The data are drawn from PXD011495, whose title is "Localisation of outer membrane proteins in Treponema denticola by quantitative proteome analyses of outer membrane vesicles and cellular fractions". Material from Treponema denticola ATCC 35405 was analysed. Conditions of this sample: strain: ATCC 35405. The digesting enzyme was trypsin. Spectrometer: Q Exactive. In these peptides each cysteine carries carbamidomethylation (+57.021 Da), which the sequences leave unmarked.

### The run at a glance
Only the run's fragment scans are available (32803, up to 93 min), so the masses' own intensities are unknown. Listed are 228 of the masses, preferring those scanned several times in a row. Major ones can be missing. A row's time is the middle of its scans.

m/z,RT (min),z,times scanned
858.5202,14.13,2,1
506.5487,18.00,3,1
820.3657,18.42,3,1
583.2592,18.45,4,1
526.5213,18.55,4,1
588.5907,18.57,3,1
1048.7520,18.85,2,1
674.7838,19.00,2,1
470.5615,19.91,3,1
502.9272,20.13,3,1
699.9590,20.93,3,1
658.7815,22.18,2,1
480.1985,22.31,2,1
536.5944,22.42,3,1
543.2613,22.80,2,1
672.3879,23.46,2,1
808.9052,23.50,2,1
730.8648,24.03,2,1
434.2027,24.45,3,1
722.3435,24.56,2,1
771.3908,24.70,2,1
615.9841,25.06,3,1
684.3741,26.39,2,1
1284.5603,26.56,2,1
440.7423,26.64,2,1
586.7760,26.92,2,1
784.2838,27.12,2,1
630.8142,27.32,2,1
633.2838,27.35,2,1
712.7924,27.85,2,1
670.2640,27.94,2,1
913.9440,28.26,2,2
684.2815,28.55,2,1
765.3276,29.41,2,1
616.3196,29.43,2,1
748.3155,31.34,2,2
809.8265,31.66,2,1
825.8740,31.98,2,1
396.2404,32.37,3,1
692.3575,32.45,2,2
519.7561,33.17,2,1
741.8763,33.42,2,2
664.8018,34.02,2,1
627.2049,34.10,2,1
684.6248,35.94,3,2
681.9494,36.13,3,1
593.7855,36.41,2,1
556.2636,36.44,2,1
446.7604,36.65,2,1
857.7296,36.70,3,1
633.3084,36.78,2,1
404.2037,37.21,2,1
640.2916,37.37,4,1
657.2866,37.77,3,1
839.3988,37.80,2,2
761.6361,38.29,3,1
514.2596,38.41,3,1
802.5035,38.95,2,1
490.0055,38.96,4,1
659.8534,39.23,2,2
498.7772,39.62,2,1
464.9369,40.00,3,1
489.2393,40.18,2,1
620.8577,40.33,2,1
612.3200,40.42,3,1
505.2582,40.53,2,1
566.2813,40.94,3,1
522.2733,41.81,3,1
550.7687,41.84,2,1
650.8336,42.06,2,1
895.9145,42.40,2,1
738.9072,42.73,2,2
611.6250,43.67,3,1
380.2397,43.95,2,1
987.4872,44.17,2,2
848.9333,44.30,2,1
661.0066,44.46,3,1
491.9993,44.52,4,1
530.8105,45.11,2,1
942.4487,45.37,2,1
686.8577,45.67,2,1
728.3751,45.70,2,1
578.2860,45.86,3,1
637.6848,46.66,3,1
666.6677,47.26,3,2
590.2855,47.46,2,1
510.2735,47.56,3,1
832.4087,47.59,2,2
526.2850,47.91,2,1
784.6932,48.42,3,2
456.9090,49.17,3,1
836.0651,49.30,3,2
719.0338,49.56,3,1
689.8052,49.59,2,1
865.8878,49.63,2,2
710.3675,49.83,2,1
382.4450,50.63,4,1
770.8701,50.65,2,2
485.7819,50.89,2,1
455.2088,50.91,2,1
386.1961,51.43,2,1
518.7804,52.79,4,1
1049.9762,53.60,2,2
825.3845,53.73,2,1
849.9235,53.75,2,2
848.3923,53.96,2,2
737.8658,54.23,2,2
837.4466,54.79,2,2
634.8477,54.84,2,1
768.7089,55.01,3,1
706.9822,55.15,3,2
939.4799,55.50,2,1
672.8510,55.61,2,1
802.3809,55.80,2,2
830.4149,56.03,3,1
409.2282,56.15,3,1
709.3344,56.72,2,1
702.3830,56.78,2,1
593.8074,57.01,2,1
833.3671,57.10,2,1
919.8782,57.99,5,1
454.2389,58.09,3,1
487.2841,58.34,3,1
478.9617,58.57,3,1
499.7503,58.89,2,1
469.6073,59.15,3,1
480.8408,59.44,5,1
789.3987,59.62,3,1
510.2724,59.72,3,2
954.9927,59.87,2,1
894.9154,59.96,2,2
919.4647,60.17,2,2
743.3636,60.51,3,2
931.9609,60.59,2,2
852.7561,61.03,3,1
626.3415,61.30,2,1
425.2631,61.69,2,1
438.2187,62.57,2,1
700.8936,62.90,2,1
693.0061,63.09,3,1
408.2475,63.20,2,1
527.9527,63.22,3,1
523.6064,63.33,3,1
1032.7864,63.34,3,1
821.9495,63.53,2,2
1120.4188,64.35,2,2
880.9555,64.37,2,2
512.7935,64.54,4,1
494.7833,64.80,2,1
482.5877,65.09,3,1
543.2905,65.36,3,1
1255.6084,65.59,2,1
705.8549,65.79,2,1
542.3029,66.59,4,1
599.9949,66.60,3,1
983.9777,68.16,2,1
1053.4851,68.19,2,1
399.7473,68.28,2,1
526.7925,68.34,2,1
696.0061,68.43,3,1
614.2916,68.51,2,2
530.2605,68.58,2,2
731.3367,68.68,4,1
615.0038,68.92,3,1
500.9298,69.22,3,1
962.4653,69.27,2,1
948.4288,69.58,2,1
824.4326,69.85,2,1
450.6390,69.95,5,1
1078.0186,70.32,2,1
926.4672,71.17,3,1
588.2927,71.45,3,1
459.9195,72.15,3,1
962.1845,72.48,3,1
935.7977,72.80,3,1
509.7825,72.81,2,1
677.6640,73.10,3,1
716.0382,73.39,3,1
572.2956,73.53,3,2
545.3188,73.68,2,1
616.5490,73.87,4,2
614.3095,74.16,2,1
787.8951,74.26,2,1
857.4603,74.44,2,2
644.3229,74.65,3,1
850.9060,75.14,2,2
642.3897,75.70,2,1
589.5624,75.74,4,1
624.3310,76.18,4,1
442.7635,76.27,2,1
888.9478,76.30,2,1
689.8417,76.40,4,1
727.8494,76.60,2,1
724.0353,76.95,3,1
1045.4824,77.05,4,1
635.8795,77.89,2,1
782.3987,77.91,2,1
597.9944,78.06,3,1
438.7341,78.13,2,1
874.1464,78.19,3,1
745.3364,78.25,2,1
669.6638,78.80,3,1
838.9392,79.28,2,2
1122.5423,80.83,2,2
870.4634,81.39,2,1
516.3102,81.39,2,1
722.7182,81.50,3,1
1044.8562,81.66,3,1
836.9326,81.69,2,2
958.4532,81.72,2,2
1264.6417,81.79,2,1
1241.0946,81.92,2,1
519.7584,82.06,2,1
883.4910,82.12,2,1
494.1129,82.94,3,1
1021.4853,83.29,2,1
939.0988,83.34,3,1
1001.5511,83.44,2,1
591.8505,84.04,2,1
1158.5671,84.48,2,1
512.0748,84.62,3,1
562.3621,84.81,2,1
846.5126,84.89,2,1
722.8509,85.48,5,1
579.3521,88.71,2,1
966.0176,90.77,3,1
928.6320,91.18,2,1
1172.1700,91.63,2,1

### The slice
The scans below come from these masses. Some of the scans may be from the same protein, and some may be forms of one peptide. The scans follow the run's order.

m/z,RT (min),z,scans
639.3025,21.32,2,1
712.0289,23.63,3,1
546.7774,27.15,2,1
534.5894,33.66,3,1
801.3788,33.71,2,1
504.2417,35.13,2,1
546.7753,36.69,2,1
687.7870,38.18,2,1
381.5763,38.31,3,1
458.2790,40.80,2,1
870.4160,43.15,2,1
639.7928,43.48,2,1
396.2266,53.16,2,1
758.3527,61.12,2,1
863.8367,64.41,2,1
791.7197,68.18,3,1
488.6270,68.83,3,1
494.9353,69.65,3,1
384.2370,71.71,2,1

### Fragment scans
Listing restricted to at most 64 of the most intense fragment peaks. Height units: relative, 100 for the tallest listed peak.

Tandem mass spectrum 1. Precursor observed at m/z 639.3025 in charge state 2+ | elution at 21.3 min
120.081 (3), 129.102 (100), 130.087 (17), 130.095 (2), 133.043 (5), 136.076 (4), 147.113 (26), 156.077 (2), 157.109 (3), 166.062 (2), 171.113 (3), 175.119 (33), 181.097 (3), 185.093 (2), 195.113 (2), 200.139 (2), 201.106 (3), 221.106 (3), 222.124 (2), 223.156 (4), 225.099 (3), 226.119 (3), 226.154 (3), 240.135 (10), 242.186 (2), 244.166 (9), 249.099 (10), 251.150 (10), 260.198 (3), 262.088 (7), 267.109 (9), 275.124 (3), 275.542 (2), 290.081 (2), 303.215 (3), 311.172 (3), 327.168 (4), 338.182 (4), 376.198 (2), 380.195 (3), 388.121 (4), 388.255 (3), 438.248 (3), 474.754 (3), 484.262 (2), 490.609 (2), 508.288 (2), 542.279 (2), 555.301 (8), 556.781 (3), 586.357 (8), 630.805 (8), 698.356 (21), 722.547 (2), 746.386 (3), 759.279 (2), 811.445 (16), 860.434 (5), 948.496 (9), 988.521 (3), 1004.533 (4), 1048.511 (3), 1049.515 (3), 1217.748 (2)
Possible identities:
  CEKNCPTGAIK (98%)
Source protein: Ion-translocating oxidoreductase complex subunit B (rnfB, Q73LH0)
Labelled peaks: y1-H2O at 129.102, y1-NH3 at 130.087, a1 at 133.043, y1 at 147.113, y2-H2O at 242.186, y2 at 260.198, a2 at 262.088, b2 at 290.081, y4 at 388.255, y6 at 586.357, y7 at 746.386, y8 at 860.434, y9 at 988.521

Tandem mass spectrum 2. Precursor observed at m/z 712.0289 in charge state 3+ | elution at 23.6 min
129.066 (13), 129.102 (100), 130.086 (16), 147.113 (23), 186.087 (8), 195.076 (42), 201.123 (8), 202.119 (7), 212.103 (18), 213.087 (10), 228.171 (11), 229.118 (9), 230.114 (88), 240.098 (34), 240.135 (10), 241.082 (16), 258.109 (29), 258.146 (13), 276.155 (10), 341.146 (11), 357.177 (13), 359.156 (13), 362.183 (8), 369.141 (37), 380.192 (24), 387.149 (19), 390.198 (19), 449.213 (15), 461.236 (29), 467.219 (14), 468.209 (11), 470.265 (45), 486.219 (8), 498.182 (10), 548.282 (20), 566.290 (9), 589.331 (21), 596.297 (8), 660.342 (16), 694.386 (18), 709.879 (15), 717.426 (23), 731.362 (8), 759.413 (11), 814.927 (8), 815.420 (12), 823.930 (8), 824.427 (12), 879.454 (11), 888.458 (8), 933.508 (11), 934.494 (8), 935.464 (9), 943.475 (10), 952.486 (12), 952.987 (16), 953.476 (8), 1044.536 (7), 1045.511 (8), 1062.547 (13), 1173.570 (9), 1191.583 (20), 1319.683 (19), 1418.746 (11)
Possible identities:
  QEVLFM(+15.99)LHTPKSMAEVEK with an M+1 precursor (50%)
  QEVLFMLHTPKSM(+15.99)AEVEK with an M+1 precursor (35%)
Source protein: ATP-dependent DNA helicase RecG (recG, Q73K12)
Labelled peaks (first sequence): y1-H2O at 129.102, y1-NH3 at 130.086, y1 at 147.113, a2 at 230.114, b2-H2O at 240.098, b2-NH3 at 241.082, b2 at 258.109, y2-H2O at 258.146, y2 at 276.155, b3 at 357.177, y8++ at 461.236, b4 at 470.265, b14++ at 815.420

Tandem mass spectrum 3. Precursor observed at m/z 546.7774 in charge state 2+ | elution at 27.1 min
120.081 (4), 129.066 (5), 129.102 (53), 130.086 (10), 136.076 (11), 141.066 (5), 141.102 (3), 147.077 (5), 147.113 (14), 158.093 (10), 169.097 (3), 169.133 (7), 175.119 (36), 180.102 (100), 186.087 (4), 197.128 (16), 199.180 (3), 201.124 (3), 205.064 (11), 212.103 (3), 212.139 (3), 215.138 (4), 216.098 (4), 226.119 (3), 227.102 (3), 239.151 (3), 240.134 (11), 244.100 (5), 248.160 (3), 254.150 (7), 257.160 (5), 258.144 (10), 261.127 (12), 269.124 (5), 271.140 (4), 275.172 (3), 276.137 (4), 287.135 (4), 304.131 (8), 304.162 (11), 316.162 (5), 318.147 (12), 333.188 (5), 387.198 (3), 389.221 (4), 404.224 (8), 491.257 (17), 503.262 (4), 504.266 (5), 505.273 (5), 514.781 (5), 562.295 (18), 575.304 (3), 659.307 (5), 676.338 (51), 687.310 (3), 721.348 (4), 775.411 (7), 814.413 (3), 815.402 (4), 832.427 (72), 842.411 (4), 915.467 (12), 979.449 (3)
Possible identities:
  IM(+15.99)GVNASASAR (99%)
Source protein: Ion-translocating oxidoreductase complex subunit B (rnfB, Q73LH0)
Labelled peaks: y1-NH3 at 158.093, y1 at 175.119, b2-CH4SO at 197.128, b3-CH4SO at 254.150, b2 at 261.127, GVN internal at 271.140, M(+15.99)GV internal at 304.131, y3-NH3 at 316.162, b3 at 318.147, y3 at 333.188, y4-NH3 at 387.198, y4 at 404.224, y5 at 491.257, precursor-CH4SO++ at 514.781, y6 at 562.295, y7-NH3 at 659.307, y7 at 676.338, y8 at 775.411, y9-H2O at 814.413, y9-NH3 at 815.402, y9 at 832.427, y10-CH4SO at 915.467

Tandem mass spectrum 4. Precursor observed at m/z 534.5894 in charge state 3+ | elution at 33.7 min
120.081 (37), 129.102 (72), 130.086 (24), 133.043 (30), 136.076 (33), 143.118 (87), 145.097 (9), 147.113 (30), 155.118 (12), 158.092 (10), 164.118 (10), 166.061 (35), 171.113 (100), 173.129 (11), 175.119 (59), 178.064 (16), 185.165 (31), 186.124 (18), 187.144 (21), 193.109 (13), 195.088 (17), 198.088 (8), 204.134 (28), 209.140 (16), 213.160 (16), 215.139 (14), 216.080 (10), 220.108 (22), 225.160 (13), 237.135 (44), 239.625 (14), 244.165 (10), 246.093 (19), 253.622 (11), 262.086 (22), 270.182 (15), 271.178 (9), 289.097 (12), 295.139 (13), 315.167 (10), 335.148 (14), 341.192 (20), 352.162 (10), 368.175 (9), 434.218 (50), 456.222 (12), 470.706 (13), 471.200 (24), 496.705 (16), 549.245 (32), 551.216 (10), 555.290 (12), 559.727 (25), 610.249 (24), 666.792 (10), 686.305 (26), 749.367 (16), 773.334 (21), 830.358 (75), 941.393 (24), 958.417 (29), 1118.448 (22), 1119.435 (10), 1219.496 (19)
Possible identities:
  VAVLTCQGSHDVCR (99%)
Source protein: Ion-translocating oxidoreductase complex subunit B (rnfB, Q73LH0)
Labelled peaks: immonium C(cam) at 133.043, a2 at 143.118, y1-NH3 at 158.092, b2 at 171.113, y1 at 175.119, VL-CO internal at 185.165, LT-CO internal at 187.144, VL internal at 213.160, LT internal at 215.139, TC internal at 262.086, b3 at 270.182, CQ internal at 289.097, y2 at 335.148, HDV internal at 352.162, y3 at 434.218, y8-H2O++ at 470.706, y8-NH3++ at 471.200, y4 at 549.245, y9-NH3++ at 551.216, y9++ at 559.727, y10++ at 610.249, y11++ at 666.792, y5 at 686.305, y6 at 773.334, y7 at 830.358, y8-NH3 at 941.393, y8 at 958.417, y9 at 1118.448, y10 at 1219.496

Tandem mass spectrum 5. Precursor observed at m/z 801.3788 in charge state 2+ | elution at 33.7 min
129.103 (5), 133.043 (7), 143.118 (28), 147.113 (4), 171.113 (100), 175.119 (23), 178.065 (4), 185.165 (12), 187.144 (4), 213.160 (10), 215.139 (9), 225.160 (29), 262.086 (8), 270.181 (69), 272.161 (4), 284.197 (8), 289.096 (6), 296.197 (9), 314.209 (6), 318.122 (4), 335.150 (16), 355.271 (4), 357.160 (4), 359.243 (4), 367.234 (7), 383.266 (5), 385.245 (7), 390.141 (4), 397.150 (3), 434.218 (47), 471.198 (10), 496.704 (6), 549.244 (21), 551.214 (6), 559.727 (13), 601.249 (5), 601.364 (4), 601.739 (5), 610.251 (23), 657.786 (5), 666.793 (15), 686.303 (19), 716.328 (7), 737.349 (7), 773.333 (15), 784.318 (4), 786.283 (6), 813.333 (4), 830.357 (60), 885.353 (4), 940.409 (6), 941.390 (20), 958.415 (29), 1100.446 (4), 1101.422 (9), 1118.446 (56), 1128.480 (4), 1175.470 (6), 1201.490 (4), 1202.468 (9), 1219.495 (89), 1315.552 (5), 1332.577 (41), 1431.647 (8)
Same neutral mass as scan 4, in a different charge state and at about the same time. Shared peaks include scan 4's y6, y7, y8, y9, y9++, y10, y10++ and y11++.
Possible identities:
  VAVLTCQGSHDVCR (99%)
Source protein: Ion-translocating oxidoreductase complex subunit B (rnfB, Q73LH0)
Labelled peaks: immonium C(cam) at 133.043, a2 at 143.118, b2 at 171.113, y1 at 175.119, VL-CO internal at 185.165, LT-CO internal at 187.144, VL internal at 213.160, LT internal at 215.139, TC internal at 262.086, b3 at 270.181, AVL internal at 284.197, CQ internal at 289.096, VLT-H2O internal at 296.197, VLT internal at 314.209, y2-NH3 at 318.122, y2 at 335.150, a4 at 355.271, b4 at 383.266, AVLT internal at 385.245, TCQ internal at 390.141, y3 at 434.218, y8-NH3++ at 471.198, y4 at 549.244, y9-NH3++ at 551.214, y9++ at 559.727, y10-H2O++ at 601.249, y10-NH3++ at 601.739, y10++ at 610.251, y11-H2O++ at 657.786, y11++ at 666.793, y5 at 686.303, y12++ at 716.328, y6 at 773.333, y7-NH3 at 813.333, y7 at 830.357, y8-H2O at 940.409, y8-NH3 at 941.390, y8 at 958.415, y9-H2O at 1100.446, y9-NH3 at 1101.422, y9 at 1118.446, y10-H2O at 1201.490, y10-NH3 at 1202.468, y10 at 1219.495, y11-NH3 at 1315.552, y11 at 1332.577, y12 at 1431.647

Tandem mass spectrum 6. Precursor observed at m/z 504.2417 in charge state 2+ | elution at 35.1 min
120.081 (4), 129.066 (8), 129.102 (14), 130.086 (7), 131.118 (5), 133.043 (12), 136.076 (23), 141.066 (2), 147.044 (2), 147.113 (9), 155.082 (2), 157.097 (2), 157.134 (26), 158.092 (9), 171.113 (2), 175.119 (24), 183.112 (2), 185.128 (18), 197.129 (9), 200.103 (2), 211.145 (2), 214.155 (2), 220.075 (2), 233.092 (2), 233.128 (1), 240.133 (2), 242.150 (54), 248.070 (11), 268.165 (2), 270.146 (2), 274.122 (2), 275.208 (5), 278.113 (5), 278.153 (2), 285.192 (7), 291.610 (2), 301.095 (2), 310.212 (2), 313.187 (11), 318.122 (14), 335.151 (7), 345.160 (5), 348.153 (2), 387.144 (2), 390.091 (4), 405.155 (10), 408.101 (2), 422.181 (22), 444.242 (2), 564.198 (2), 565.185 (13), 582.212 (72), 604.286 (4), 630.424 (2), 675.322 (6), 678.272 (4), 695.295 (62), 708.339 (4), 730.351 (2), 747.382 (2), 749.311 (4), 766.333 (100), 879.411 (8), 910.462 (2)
Possible identities:
  GAIALCSCR (99%)
Source protein: Ion-translocating oxidoreductase complex subunit B (rnfB, Q73LH0)
Labelled peaks: b2 at 129.066, immonium C(cam) at 133.043, AI-CO internal at 157.134, y1-NH3 at 158.092, y1 at 175.119, AI internal at 185.128, a3 at 214.155, CS-CO internal at 220.075, b3 at 242.150, CS internal at 248.070, LC internal at 274.122, a4 at 285.192, y4++ at 291.610, b4 at 313.187, y2-NH3 at 318.122, y2 at 335.151, ALC internal at 345.160, y5++ at 348.153, CSC-H2O internal at 390.091, y3-NH3 at 405.155, CSC internal at 408.101, y3 at 422.181, y4-H2O at 564.198, y4-NH3 at 565.185, y4 at 582.212, y5-NH3 at 678.272, y5 at 695.295, y6-NH3 at 749.311, y6 at 766.333, y7 at 879.411

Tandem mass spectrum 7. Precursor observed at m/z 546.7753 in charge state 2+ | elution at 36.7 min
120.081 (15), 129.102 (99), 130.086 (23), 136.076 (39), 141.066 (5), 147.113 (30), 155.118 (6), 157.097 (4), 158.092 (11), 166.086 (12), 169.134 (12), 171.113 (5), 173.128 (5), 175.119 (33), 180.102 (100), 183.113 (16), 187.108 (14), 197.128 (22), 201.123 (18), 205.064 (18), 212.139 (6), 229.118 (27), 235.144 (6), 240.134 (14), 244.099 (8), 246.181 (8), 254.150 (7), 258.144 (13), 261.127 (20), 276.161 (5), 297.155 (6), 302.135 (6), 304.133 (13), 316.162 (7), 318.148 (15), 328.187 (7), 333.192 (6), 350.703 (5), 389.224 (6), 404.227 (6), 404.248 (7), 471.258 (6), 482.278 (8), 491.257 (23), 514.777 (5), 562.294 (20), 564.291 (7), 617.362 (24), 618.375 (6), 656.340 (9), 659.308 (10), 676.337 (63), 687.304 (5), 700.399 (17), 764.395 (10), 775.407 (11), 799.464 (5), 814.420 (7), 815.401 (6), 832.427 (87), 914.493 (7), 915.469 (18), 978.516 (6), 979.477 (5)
Same precursor as scan 3, but 10 min later. Recurring here: scan 3's b3, y1, y4, y5, y6, y7, y8 and y9.
Possible identities:
  IM(+15.99)GVNASASAR (99%)
Source protein: Ion-translocating oxidoreductase complex subunit B (rnfB, Q73LH0)
Labelled peaks: y1-NH3 at 158.092, y1 at 175.119, b2-CH4SO at 197.128, b3-CH4SO at 254.150, b2 at 261.127, M(+15.99)GV internal at 304.133, y3-NH3 at 316.162, b3 at 318.148, y4 at 404.227, y5 at 491.257, precursor-CH4SO++ at 514.777, y6 at 562.294, y7-NH3 at 659.308, y7 at 676.337, y8 at 775.407, y9-H2O at 814.420, y9-NH3 at 815.401, y9 at 832.427, y10-CH4SO at 915.469

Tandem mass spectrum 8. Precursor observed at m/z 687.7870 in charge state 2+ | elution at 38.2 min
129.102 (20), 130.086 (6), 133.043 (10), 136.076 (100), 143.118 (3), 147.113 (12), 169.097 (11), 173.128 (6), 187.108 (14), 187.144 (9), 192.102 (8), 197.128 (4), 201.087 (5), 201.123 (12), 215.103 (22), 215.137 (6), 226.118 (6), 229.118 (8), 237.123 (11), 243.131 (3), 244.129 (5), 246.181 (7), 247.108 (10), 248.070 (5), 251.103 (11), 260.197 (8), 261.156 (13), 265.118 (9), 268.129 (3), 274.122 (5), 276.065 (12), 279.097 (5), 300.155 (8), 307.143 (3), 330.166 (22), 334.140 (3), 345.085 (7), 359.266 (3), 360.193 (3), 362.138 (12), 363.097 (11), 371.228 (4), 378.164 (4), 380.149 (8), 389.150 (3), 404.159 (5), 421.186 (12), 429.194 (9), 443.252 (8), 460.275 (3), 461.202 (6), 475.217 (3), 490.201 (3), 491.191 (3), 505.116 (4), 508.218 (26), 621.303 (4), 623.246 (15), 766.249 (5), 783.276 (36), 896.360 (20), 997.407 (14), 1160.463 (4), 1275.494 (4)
Possible identities:
  VDYTLCDSCNK (99%)
Source protein: Ion-translocating oxidoreductase complex subunit B (rnfB, Q73LH0)
Labelled peaks: y1-H2O at 129.102, y1-NH3 at 130.086, immonium C(cam) at 133.043, immonium Y at 136.076, y1 at 147.113, a2 at 187.108, TL-CO internal at 187.144, TL-H2O internal at 197.128, b2 at 215.103, TL internal at 215.137, YT-CO internal at 237.123, y2-NH3 at 244.129, YT-H2O internal at 247.108, SC internal at 248.070, DY-CO internal at 251.103, y2 at 261.156, YT internal at 265.118, LC internal at 274.122, CD internal at 276.065, DY internal at 279.097, CDS-H2O internal at 345.085, CDS internal at 363.097, b3 at 378.164, LCD internal at 389.150, y3-NH3 at 404.159, y3 at 421.186, b4-H2O at 461.202, y4-NH3 at 491.191, y4 at 508.218, y5 at 623.246, y6-NH3 at 766.249, y6 at 783.276, y7 at 896.360, y8 at 997.407, y9 at 1160.463, y10 at 1275.494

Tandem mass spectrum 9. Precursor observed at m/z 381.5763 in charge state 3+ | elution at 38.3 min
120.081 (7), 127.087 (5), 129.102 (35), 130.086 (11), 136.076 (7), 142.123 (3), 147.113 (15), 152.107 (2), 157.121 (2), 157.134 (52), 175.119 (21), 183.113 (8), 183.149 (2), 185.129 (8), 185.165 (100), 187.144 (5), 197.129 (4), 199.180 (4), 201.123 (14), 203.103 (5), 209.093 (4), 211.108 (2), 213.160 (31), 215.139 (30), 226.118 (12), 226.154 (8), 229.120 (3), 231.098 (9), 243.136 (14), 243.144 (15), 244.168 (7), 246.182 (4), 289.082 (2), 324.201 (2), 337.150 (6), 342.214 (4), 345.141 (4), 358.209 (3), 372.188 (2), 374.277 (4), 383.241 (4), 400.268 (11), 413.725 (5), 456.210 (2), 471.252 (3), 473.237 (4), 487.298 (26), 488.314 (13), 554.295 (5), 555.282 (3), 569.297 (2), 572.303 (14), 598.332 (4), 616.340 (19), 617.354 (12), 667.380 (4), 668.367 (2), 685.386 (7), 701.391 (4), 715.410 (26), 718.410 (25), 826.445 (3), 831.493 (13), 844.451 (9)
Possible identities:
  VLVLTENKVK (99%)
Source protein: Ion-translocating oxidoreductase complex subunit B (rnfB, Q73LH0)
Labelled peaks: y1-H2O at 129.102, y1-NH3 at 130.086, y1 at 147.113, a2 at 185.165, b2 at 213.160, y2 at 246.182, NKV internal at 342.214, TEN internal at 345.141, ENK internal at 372.188, y3 at 374.277, ENKV internal at 471.252, TENK internal at 473.237, y4 at 488.314, y5 at 617.354, y6 at 718.410, y7 at 831.493
Likely also present: AILEVESPKR, charge 3, m/z 381.22; its peaks: y1 at 175.119, b2 at 185.129, y3 at 400.268, y4 at 487.298, y5 at 616.340, y6 at 715.410, y7 at 844.451

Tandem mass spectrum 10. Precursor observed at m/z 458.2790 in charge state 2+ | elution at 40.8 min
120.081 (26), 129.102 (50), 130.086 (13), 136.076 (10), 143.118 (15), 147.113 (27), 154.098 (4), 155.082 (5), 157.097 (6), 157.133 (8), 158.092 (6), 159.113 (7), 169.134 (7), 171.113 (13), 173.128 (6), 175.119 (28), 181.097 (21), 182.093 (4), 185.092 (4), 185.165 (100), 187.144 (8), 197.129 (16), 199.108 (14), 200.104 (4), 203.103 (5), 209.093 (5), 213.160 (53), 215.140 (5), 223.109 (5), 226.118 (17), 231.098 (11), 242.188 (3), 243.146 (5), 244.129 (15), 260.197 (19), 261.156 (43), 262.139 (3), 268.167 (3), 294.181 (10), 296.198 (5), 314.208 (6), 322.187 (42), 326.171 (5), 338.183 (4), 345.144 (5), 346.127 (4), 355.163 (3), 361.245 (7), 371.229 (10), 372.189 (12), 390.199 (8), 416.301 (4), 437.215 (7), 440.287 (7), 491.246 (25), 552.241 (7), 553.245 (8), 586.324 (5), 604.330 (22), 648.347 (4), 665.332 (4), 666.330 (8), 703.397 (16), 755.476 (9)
Against scan 9, this peptide measures about 227.16 Da lighter. The peaks in common include that scan's b2 and y1. Shifted by that mass: that scan's y4 to 261.156 (y2 here), y5 to 390.199 (y3 here), y6 to 491.246 (y4 here), y7 to 604.330 (y5 here).
Possible identities:
  VLVLTENK (99%)
Source protein: Ion-translocating oxidoreductase complex subunit B (rnfB, Q73LH0)
Labelled peaks: y1-H2O at 129.102, y1-NH3 at 130.086, y1 at 147.113, a2 at 185.165, LT-CO internal at 187.144, LT-H2O internal at 197.129, TE-CO internal at 203.103, b2 at 213.160, LT internal at 215.140, TE internal at 231.098, y2-H2O at 243.146, y2-NH3 at 244.129, y2 at 261.156, VLT-H2O internal at 296.198, VLT internal at 314.208, y3-H2O at 372.189, y3 at 390.199, y4 at 491.246, y5-H2O at 586.324, y5 at 604.330, y6 at 703.397

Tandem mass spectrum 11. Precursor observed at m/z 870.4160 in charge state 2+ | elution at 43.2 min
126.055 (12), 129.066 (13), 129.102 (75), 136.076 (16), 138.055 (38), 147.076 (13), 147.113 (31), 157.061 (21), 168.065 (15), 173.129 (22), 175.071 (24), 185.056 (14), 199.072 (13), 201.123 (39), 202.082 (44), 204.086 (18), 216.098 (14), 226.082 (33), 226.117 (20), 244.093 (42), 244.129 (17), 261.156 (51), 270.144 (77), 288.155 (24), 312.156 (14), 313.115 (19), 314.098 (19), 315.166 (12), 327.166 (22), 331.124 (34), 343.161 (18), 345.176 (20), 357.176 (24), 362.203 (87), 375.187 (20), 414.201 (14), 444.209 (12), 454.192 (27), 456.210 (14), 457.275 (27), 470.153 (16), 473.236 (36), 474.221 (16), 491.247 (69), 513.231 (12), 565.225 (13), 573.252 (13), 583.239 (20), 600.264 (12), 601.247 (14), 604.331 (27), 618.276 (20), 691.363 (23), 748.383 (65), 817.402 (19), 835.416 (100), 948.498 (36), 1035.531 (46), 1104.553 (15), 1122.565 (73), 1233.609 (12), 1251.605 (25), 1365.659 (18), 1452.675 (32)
Possible identities:
  SSISNESSLSGSIETNK (99%)
Source protein: 2-dehydro-3-deoxy-phosphogluconate aldolase (TDE_0157, Q73RD2)
Labelled peaks: y1-H2O at 129.102, a2 at 147.076, y1 at 147.113, b2-H2O at 157.061, SI-CO internal at 173.129, b2 at 175.071, SI internal at 201.123, SN internal at 202.082, TN internal at 216.098, NE-H2O internal at 226.082, NE internal at 244.093, y2-NH3 at 244.129, y2 at 261.156, b3-H2O at 270.144, b3 at 288.155, SNE-H2O internal at 313.115, ISN internal at 315.166, SNE internal at 331.124, y3-NH3 at 345.176, b4-H2O at 357.176, y3 at 362.203, b4 at 375.187, ISNE internal at 444.209, y4-H2O at 473.236, y4-NH3 at 474.221, y4 at 491.247, b6-H2O at 600.264, b6-NH3 at 601.247, y5 at 604.331, b6 at 618.276, y6 at 691.363, y7 at 748.383, y8-H2O at 817.402, y8 at 835.416, y9 at 948.498, y10 at 1035.531, y11-H2O at 1104.553, y11 at 1122.565, y12 at 1251.605, y13 at 1365.659, y14 at 1452.675

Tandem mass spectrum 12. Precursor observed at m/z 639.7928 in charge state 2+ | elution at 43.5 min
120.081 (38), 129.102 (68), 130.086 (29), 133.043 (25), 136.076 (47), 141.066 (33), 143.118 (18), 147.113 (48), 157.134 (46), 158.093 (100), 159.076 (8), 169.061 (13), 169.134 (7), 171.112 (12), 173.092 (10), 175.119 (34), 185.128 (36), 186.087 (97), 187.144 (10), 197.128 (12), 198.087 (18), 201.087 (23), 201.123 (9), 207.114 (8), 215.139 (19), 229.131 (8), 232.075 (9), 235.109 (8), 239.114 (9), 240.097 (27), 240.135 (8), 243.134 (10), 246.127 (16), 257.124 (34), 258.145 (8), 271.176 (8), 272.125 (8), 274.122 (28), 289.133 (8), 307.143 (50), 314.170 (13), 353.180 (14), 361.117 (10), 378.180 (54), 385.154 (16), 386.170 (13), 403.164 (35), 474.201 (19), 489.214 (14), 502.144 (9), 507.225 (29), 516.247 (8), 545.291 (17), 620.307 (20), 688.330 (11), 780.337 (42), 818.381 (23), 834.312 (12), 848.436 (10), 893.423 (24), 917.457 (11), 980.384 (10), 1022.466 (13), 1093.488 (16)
Possible identities:
  NAAEICLEACK (99%)
Source protein: 2-dehydro-3-deoxy-phosphogluconate aldolase (TDE_0157, Q73RD2)
Labelled peaks: y1-H2O at 129.102, y1-NH3 at 130.086, immonium C(cam) at 133.043, y1 at 147.113, a2 at 158.093, b2-NH3 at 169.061, AE-CO internal at 173.092, b2 at 186.087, AE internal at 201.087, EI-CO internal at 215.139, a3 at 229.131, AC internal at 232.075, b3-H2O at 239.114, b3-NH3 at 240.097, EI internal at 243.134, IC-CO internal at 246.127, b3 at 257.124, AAE internal at 272.125, IC internal at 274.122, y2-H2O at 289.133, y2 at 307.143, AEI internal at 314.170, EAC internal at 361.117, y3 at 378.180, EIC-H2O internal at 385.154, b4 at 386.170, EIC internal at 403.164, AEIC internal at 474.201, y4-H2O at 489.214, y4 at 507.225, EICL internal at 516.247, y5 at 620.307, y6 at 780.337, y7 at 893.423, y8 at 1022.466

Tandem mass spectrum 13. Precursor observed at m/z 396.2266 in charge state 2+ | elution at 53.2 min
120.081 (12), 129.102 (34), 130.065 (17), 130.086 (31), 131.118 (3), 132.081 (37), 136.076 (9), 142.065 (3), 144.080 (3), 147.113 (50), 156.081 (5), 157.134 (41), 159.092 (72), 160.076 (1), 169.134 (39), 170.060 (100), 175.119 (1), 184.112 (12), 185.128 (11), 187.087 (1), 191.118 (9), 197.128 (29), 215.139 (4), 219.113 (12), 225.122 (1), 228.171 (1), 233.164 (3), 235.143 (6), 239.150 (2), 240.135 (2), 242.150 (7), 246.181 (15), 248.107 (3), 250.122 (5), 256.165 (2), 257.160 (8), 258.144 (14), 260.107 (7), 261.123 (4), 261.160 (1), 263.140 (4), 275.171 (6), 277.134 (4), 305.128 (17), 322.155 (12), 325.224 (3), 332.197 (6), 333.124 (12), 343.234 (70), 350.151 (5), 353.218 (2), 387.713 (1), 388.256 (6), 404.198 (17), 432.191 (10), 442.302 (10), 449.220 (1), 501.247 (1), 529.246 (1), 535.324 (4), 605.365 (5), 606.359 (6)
Possible identities:
  ANAFLQK (85%)
Source protein: ISTde1, transposase (TDE_0039, Q73JR2)
Labelled peaks: immonium F at 120.081, y1-H2O at 129.102, y1-NH3 at 130.086, y1 at 147.113, y2-H2O at 257.160, y2-NH3 at 258.144, y2 at 275.171, precursor-NH3++ at 387.713, y3 at 388.256, y4 at 535.324, y5 at 606.359

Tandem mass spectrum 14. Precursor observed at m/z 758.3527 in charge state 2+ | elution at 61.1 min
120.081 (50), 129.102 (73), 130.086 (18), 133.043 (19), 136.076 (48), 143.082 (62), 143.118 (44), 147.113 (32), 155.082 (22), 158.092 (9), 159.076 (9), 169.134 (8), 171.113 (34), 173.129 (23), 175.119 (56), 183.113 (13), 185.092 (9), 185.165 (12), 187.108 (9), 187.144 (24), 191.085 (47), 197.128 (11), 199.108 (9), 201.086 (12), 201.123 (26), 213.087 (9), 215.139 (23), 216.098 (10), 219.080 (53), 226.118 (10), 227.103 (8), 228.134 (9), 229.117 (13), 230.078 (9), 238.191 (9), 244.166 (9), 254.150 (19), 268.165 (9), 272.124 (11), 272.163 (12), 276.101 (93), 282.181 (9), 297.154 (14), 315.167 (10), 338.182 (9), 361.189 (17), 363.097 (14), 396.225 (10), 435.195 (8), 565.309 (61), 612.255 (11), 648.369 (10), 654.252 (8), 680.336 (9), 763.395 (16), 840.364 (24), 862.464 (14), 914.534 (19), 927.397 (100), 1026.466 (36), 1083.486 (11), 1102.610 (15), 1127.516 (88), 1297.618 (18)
Possible identities:
  SMGITVSCDLNYR (99%)
Source protein: 2-dehydro-3-deoxy-phosphogluconate aldolase (TDE_0157, Q73RD2)
Labelled peaks: immonium C(cam) at 133.043, immonium Y at 136.076, GI-CO internal at 143.118, y1-NH3 at 158.092, GI internal at 171.113, TV-CO internal at 173.129, y1 at 175.119, TV-H2O internal at 183.113, VS internal at 187.108, IT-CO internal at 187.144, a2 at 191.085, IT-H2O internal at 197.128, TV internal at 201.123, IT internal at 215.139, b2 at 219.080, LN internal at 228.134, DL internal at 229.117, GIT-H2O internal at 254.150, GIT internal at 272.163, b3 at 276.101, y2 at 338.182, SCD internal at 363.097, y3-NH3 at 435.195, y4 at 565.309, y5 at 680.336, y6 at 840.364, y7 at 927.397, y8 at 1026.466, y9 at 1127.516, y11 at 1297.618

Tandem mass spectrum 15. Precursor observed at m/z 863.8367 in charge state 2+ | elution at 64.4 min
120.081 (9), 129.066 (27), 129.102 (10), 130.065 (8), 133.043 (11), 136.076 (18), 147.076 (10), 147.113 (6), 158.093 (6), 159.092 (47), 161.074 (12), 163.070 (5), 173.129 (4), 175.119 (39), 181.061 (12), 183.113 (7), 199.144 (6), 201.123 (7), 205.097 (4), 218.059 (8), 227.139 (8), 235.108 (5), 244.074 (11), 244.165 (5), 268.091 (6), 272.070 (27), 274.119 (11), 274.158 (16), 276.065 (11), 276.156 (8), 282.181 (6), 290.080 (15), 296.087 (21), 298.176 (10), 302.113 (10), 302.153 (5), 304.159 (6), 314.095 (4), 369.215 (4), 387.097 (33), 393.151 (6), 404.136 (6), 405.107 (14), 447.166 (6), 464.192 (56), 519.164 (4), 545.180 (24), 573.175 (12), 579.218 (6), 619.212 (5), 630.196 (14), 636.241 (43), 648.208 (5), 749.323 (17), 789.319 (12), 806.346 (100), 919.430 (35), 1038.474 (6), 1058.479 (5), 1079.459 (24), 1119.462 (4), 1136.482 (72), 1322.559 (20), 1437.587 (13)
Possible identities:
  ECDWGCIGLGDCER (99%)
Source protein: Ion-translocating oxidoreductase complex subunit B (rnfB, Q73LH0)
Labelled peaks: immonium C(cam) at 133.043, y1-NH3 at 158.093, immonium W at 159.092, y1 at 175.119, GC internal at 218.059, b2-H2O at 272.070, DW-CO internal at 274.119, CD internal at 276.065, b2 at 290.080, DW internal at 302.113, y2 at 304.159, b3-H2O at 387.097, WGC internal at 404.136, b3 at 405.107, y3-NH3 at 447.166, y3 at 464.192, CDWG internal at 519.164, b4-H2O at 573.175, y4 at 579.218, y5-NH3 at 619.212, b5-H2O at 630.196, y5 at 636.241, b5 at 648.208, y6 at 749.323, y7-NH3 at 789.319, y7 at 806.346, y8 at 919.430, y9 at 1079.459, y10-NH3 at 1119.462, y10 at 1136.482, y11 at 1322.559, y12 at 1437.587

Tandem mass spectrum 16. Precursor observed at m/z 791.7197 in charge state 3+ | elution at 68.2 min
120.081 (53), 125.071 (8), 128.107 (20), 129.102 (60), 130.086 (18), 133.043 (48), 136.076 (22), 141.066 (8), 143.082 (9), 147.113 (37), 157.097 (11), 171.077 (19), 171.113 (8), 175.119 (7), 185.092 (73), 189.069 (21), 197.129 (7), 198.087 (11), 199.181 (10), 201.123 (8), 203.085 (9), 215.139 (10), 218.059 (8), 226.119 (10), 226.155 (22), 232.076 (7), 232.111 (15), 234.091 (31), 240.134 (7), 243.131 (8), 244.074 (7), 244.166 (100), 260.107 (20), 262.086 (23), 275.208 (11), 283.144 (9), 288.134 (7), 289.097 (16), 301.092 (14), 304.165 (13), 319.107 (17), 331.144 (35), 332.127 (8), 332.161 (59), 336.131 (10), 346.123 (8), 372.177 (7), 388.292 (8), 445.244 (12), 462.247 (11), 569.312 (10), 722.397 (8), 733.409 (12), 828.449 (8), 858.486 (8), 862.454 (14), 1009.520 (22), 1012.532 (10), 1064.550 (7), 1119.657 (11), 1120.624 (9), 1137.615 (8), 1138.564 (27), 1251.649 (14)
Possible identities:
  CTGCAVCVALCPQHVLTTVPK with an M+2 precursor (75%)
Source protein: Ion-translocating oxidoreductase complex subunit B (rnfB, Q73LH0), if the peptide is right
Labelled peaks: y1-H2O at 129.102, y1-NH3 at 130.086, a1 at 133.043, y1 at 147.113, y2-H2O at 226.155, a2 at 234.091, b2-H2O at 244.074, y2 at 244.166, b2 at 262.086, GCA internal at 289.097, b3 at 319.107, CAV internal at 331.144, PQHV internal at 462.247, y10 at 1119.657

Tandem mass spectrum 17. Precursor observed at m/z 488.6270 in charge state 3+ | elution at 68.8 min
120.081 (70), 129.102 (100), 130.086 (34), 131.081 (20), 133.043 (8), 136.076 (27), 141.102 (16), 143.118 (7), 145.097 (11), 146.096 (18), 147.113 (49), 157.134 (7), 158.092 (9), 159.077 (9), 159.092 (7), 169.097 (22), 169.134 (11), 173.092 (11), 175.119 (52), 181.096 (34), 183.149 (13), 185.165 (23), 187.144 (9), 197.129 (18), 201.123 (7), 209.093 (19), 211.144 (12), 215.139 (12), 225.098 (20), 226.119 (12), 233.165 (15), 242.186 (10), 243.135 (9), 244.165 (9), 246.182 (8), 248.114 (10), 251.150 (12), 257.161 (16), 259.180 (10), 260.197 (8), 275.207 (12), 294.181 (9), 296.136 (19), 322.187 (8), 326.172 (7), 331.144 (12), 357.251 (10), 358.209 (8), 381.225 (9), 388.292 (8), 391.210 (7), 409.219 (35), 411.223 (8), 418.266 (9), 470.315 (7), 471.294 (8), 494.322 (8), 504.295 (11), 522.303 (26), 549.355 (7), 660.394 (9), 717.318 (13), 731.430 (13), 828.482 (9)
Possible identities:
  HSAILIPAIETAVK with an M+1 precursor (90%)
Labelled peaks: y1-H2O at 129.102, y1-NH3 at 130.086, y1 at 147.113, y4-NH3++ at 201.123, b2 at 225.098, y2 at 246.182, b3 at 296.136, y6-NH3++ at 322.187, a4 at 381.225, b4-H2O at 391.210, b4 at 409.219, PAIE internal at 411.223, y4 at 418.266, b5-H2O at 504.295, b5 at 522.303, y6 at 660.394, y7 at 731.430, y8 at 828.482

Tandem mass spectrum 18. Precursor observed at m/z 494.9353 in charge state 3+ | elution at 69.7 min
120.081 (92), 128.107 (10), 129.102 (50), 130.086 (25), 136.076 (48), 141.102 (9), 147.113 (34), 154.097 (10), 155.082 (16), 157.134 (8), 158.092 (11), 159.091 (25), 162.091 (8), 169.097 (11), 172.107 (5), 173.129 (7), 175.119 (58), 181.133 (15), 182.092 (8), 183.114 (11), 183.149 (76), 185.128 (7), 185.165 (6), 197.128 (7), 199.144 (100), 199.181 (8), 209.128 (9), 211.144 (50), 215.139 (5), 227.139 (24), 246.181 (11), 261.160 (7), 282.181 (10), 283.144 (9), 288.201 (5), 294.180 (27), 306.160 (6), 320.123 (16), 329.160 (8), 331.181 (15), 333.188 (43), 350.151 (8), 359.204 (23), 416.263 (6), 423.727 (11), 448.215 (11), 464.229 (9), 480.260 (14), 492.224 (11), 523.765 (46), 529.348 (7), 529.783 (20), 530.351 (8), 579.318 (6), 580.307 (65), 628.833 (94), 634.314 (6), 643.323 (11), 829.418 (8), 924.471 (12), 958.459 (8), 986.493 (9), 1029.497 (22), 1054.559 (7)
Possible identities: unassigned

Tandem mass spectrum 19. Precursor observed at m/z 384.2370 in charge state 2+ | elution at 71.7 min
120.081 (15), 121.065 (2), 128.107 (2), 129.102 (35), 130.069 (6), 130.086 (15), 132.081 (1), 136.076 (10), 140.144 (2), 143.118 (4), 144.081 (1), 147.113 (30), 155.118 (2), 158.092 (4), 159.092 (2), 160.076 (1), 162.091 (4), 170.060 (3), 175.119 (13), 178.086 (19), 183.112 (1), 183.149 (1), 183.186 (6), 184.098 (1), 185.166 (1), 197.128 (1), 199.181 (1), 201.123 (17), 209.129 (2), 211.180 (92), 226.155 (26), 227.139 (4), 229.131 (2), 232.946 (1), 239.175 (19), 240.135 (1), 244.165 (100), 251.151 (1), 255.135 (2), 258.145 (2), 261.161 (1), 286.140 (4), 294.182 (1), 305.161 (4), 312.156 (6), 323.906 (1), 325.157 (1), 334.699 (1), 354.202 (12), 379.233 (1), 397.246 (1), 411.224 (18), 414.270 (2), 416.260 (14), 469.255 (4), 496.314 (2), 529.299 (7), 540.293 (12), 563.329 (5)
Possible identities:
  (+26.02)-VIDGIPK (90%)
Source protein: Ion-translocating oxidoreductase complex subunit B (rnfB, Q73LH0)
Labelled peaks: y1-H2O at 129.102, y1-NH3 at 130.086, y1 at 147.113, a2 at 211.180, y2-H2O at 226.155, y2-NH3 at 227.139, b2 at 239.175, y2 at 244.165, IDG internal at 286.140, b3 at 354.202, y4-NH3 at 397.246, b4 at 411.224, y4 at 414.270, y5 at 529.299

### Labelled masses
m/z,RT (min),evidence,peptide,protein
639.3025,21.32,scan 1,CEKNCPTGAIK,rnfB
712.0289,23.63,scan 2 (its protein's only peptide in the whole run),QEVLFM(+15.99)LHTPKSMAEVEK with an M+1 precursor (site uncertain),recG (rests on one peptide)
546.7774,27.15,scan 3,IM(+15.99)GVNASASAR,rnfB
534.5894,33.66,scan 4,VAVLTCQGSHDVCR,rnfB
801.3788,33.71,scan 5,VAVLTCQGSHDVCR,rnfB
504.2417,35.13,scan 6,GAIALCSCR,rnfB
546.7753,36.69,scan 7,IM(+15.99)GVNASASAR,rnfB
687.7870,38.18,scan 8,VDYTLCDSCNK,rnfB
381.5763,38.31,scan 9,VLVLTENKVK,rnfB
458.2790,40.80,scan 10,VLVLTENK,rnfB
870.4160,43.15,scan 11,SSISNESSLSGSIETNK,2-dehydro-3-deoxy-phosphogluconate aldolase (Q73RD2)
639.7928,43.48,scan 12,NAAEICLEACK,2-dehydro-3-deoxy-phosphogluconate aldolase (Q73RD2)
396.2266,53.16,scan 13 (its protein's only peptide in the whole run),ANAFLQK,"ISTde1, transposase (Q73JR2) (rests on one peptide)"
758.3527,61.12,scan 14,SMGITVSCDLNYR,2-dehydro-3-deoxy-phosphogluconate aldolase (Q73RD2)
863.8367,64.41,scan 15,ECDWGCIGLGDCER,rnfB
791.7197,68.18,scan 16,CTGCAVCVALCPQHVLTTVPK with an M+2 precursor (uncertain),"rnfB, if the peptide is right"
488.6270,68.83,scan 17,HSAILIPAIETAVK with an M+1 precursor,-
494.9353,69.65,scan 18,unlabelled,-
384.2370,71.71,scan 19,(+26.02)-VIDGIPK,rnfB

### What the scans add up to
- Scans 1, 3, 4, 5, 6, 7, 8, 9, 10, 15 and 19: 9 peptides of Ion-translocating oxidoreductase complex subunit B (rnfB, Q73LH0). These scans cover residues 88-112, 135-148, 194-202, 223-251 and 260-269 of its 282 residues. Scan 16 may belong here too.
- Scans 11, 12 and 14: 3 peptides of 2-dehydro-3-deoxy-phosphogluconate aldolase (TDE_0157, Q73RD2). These scans cover residues 234-250, 393-403 and 407-419 of its 590 residues.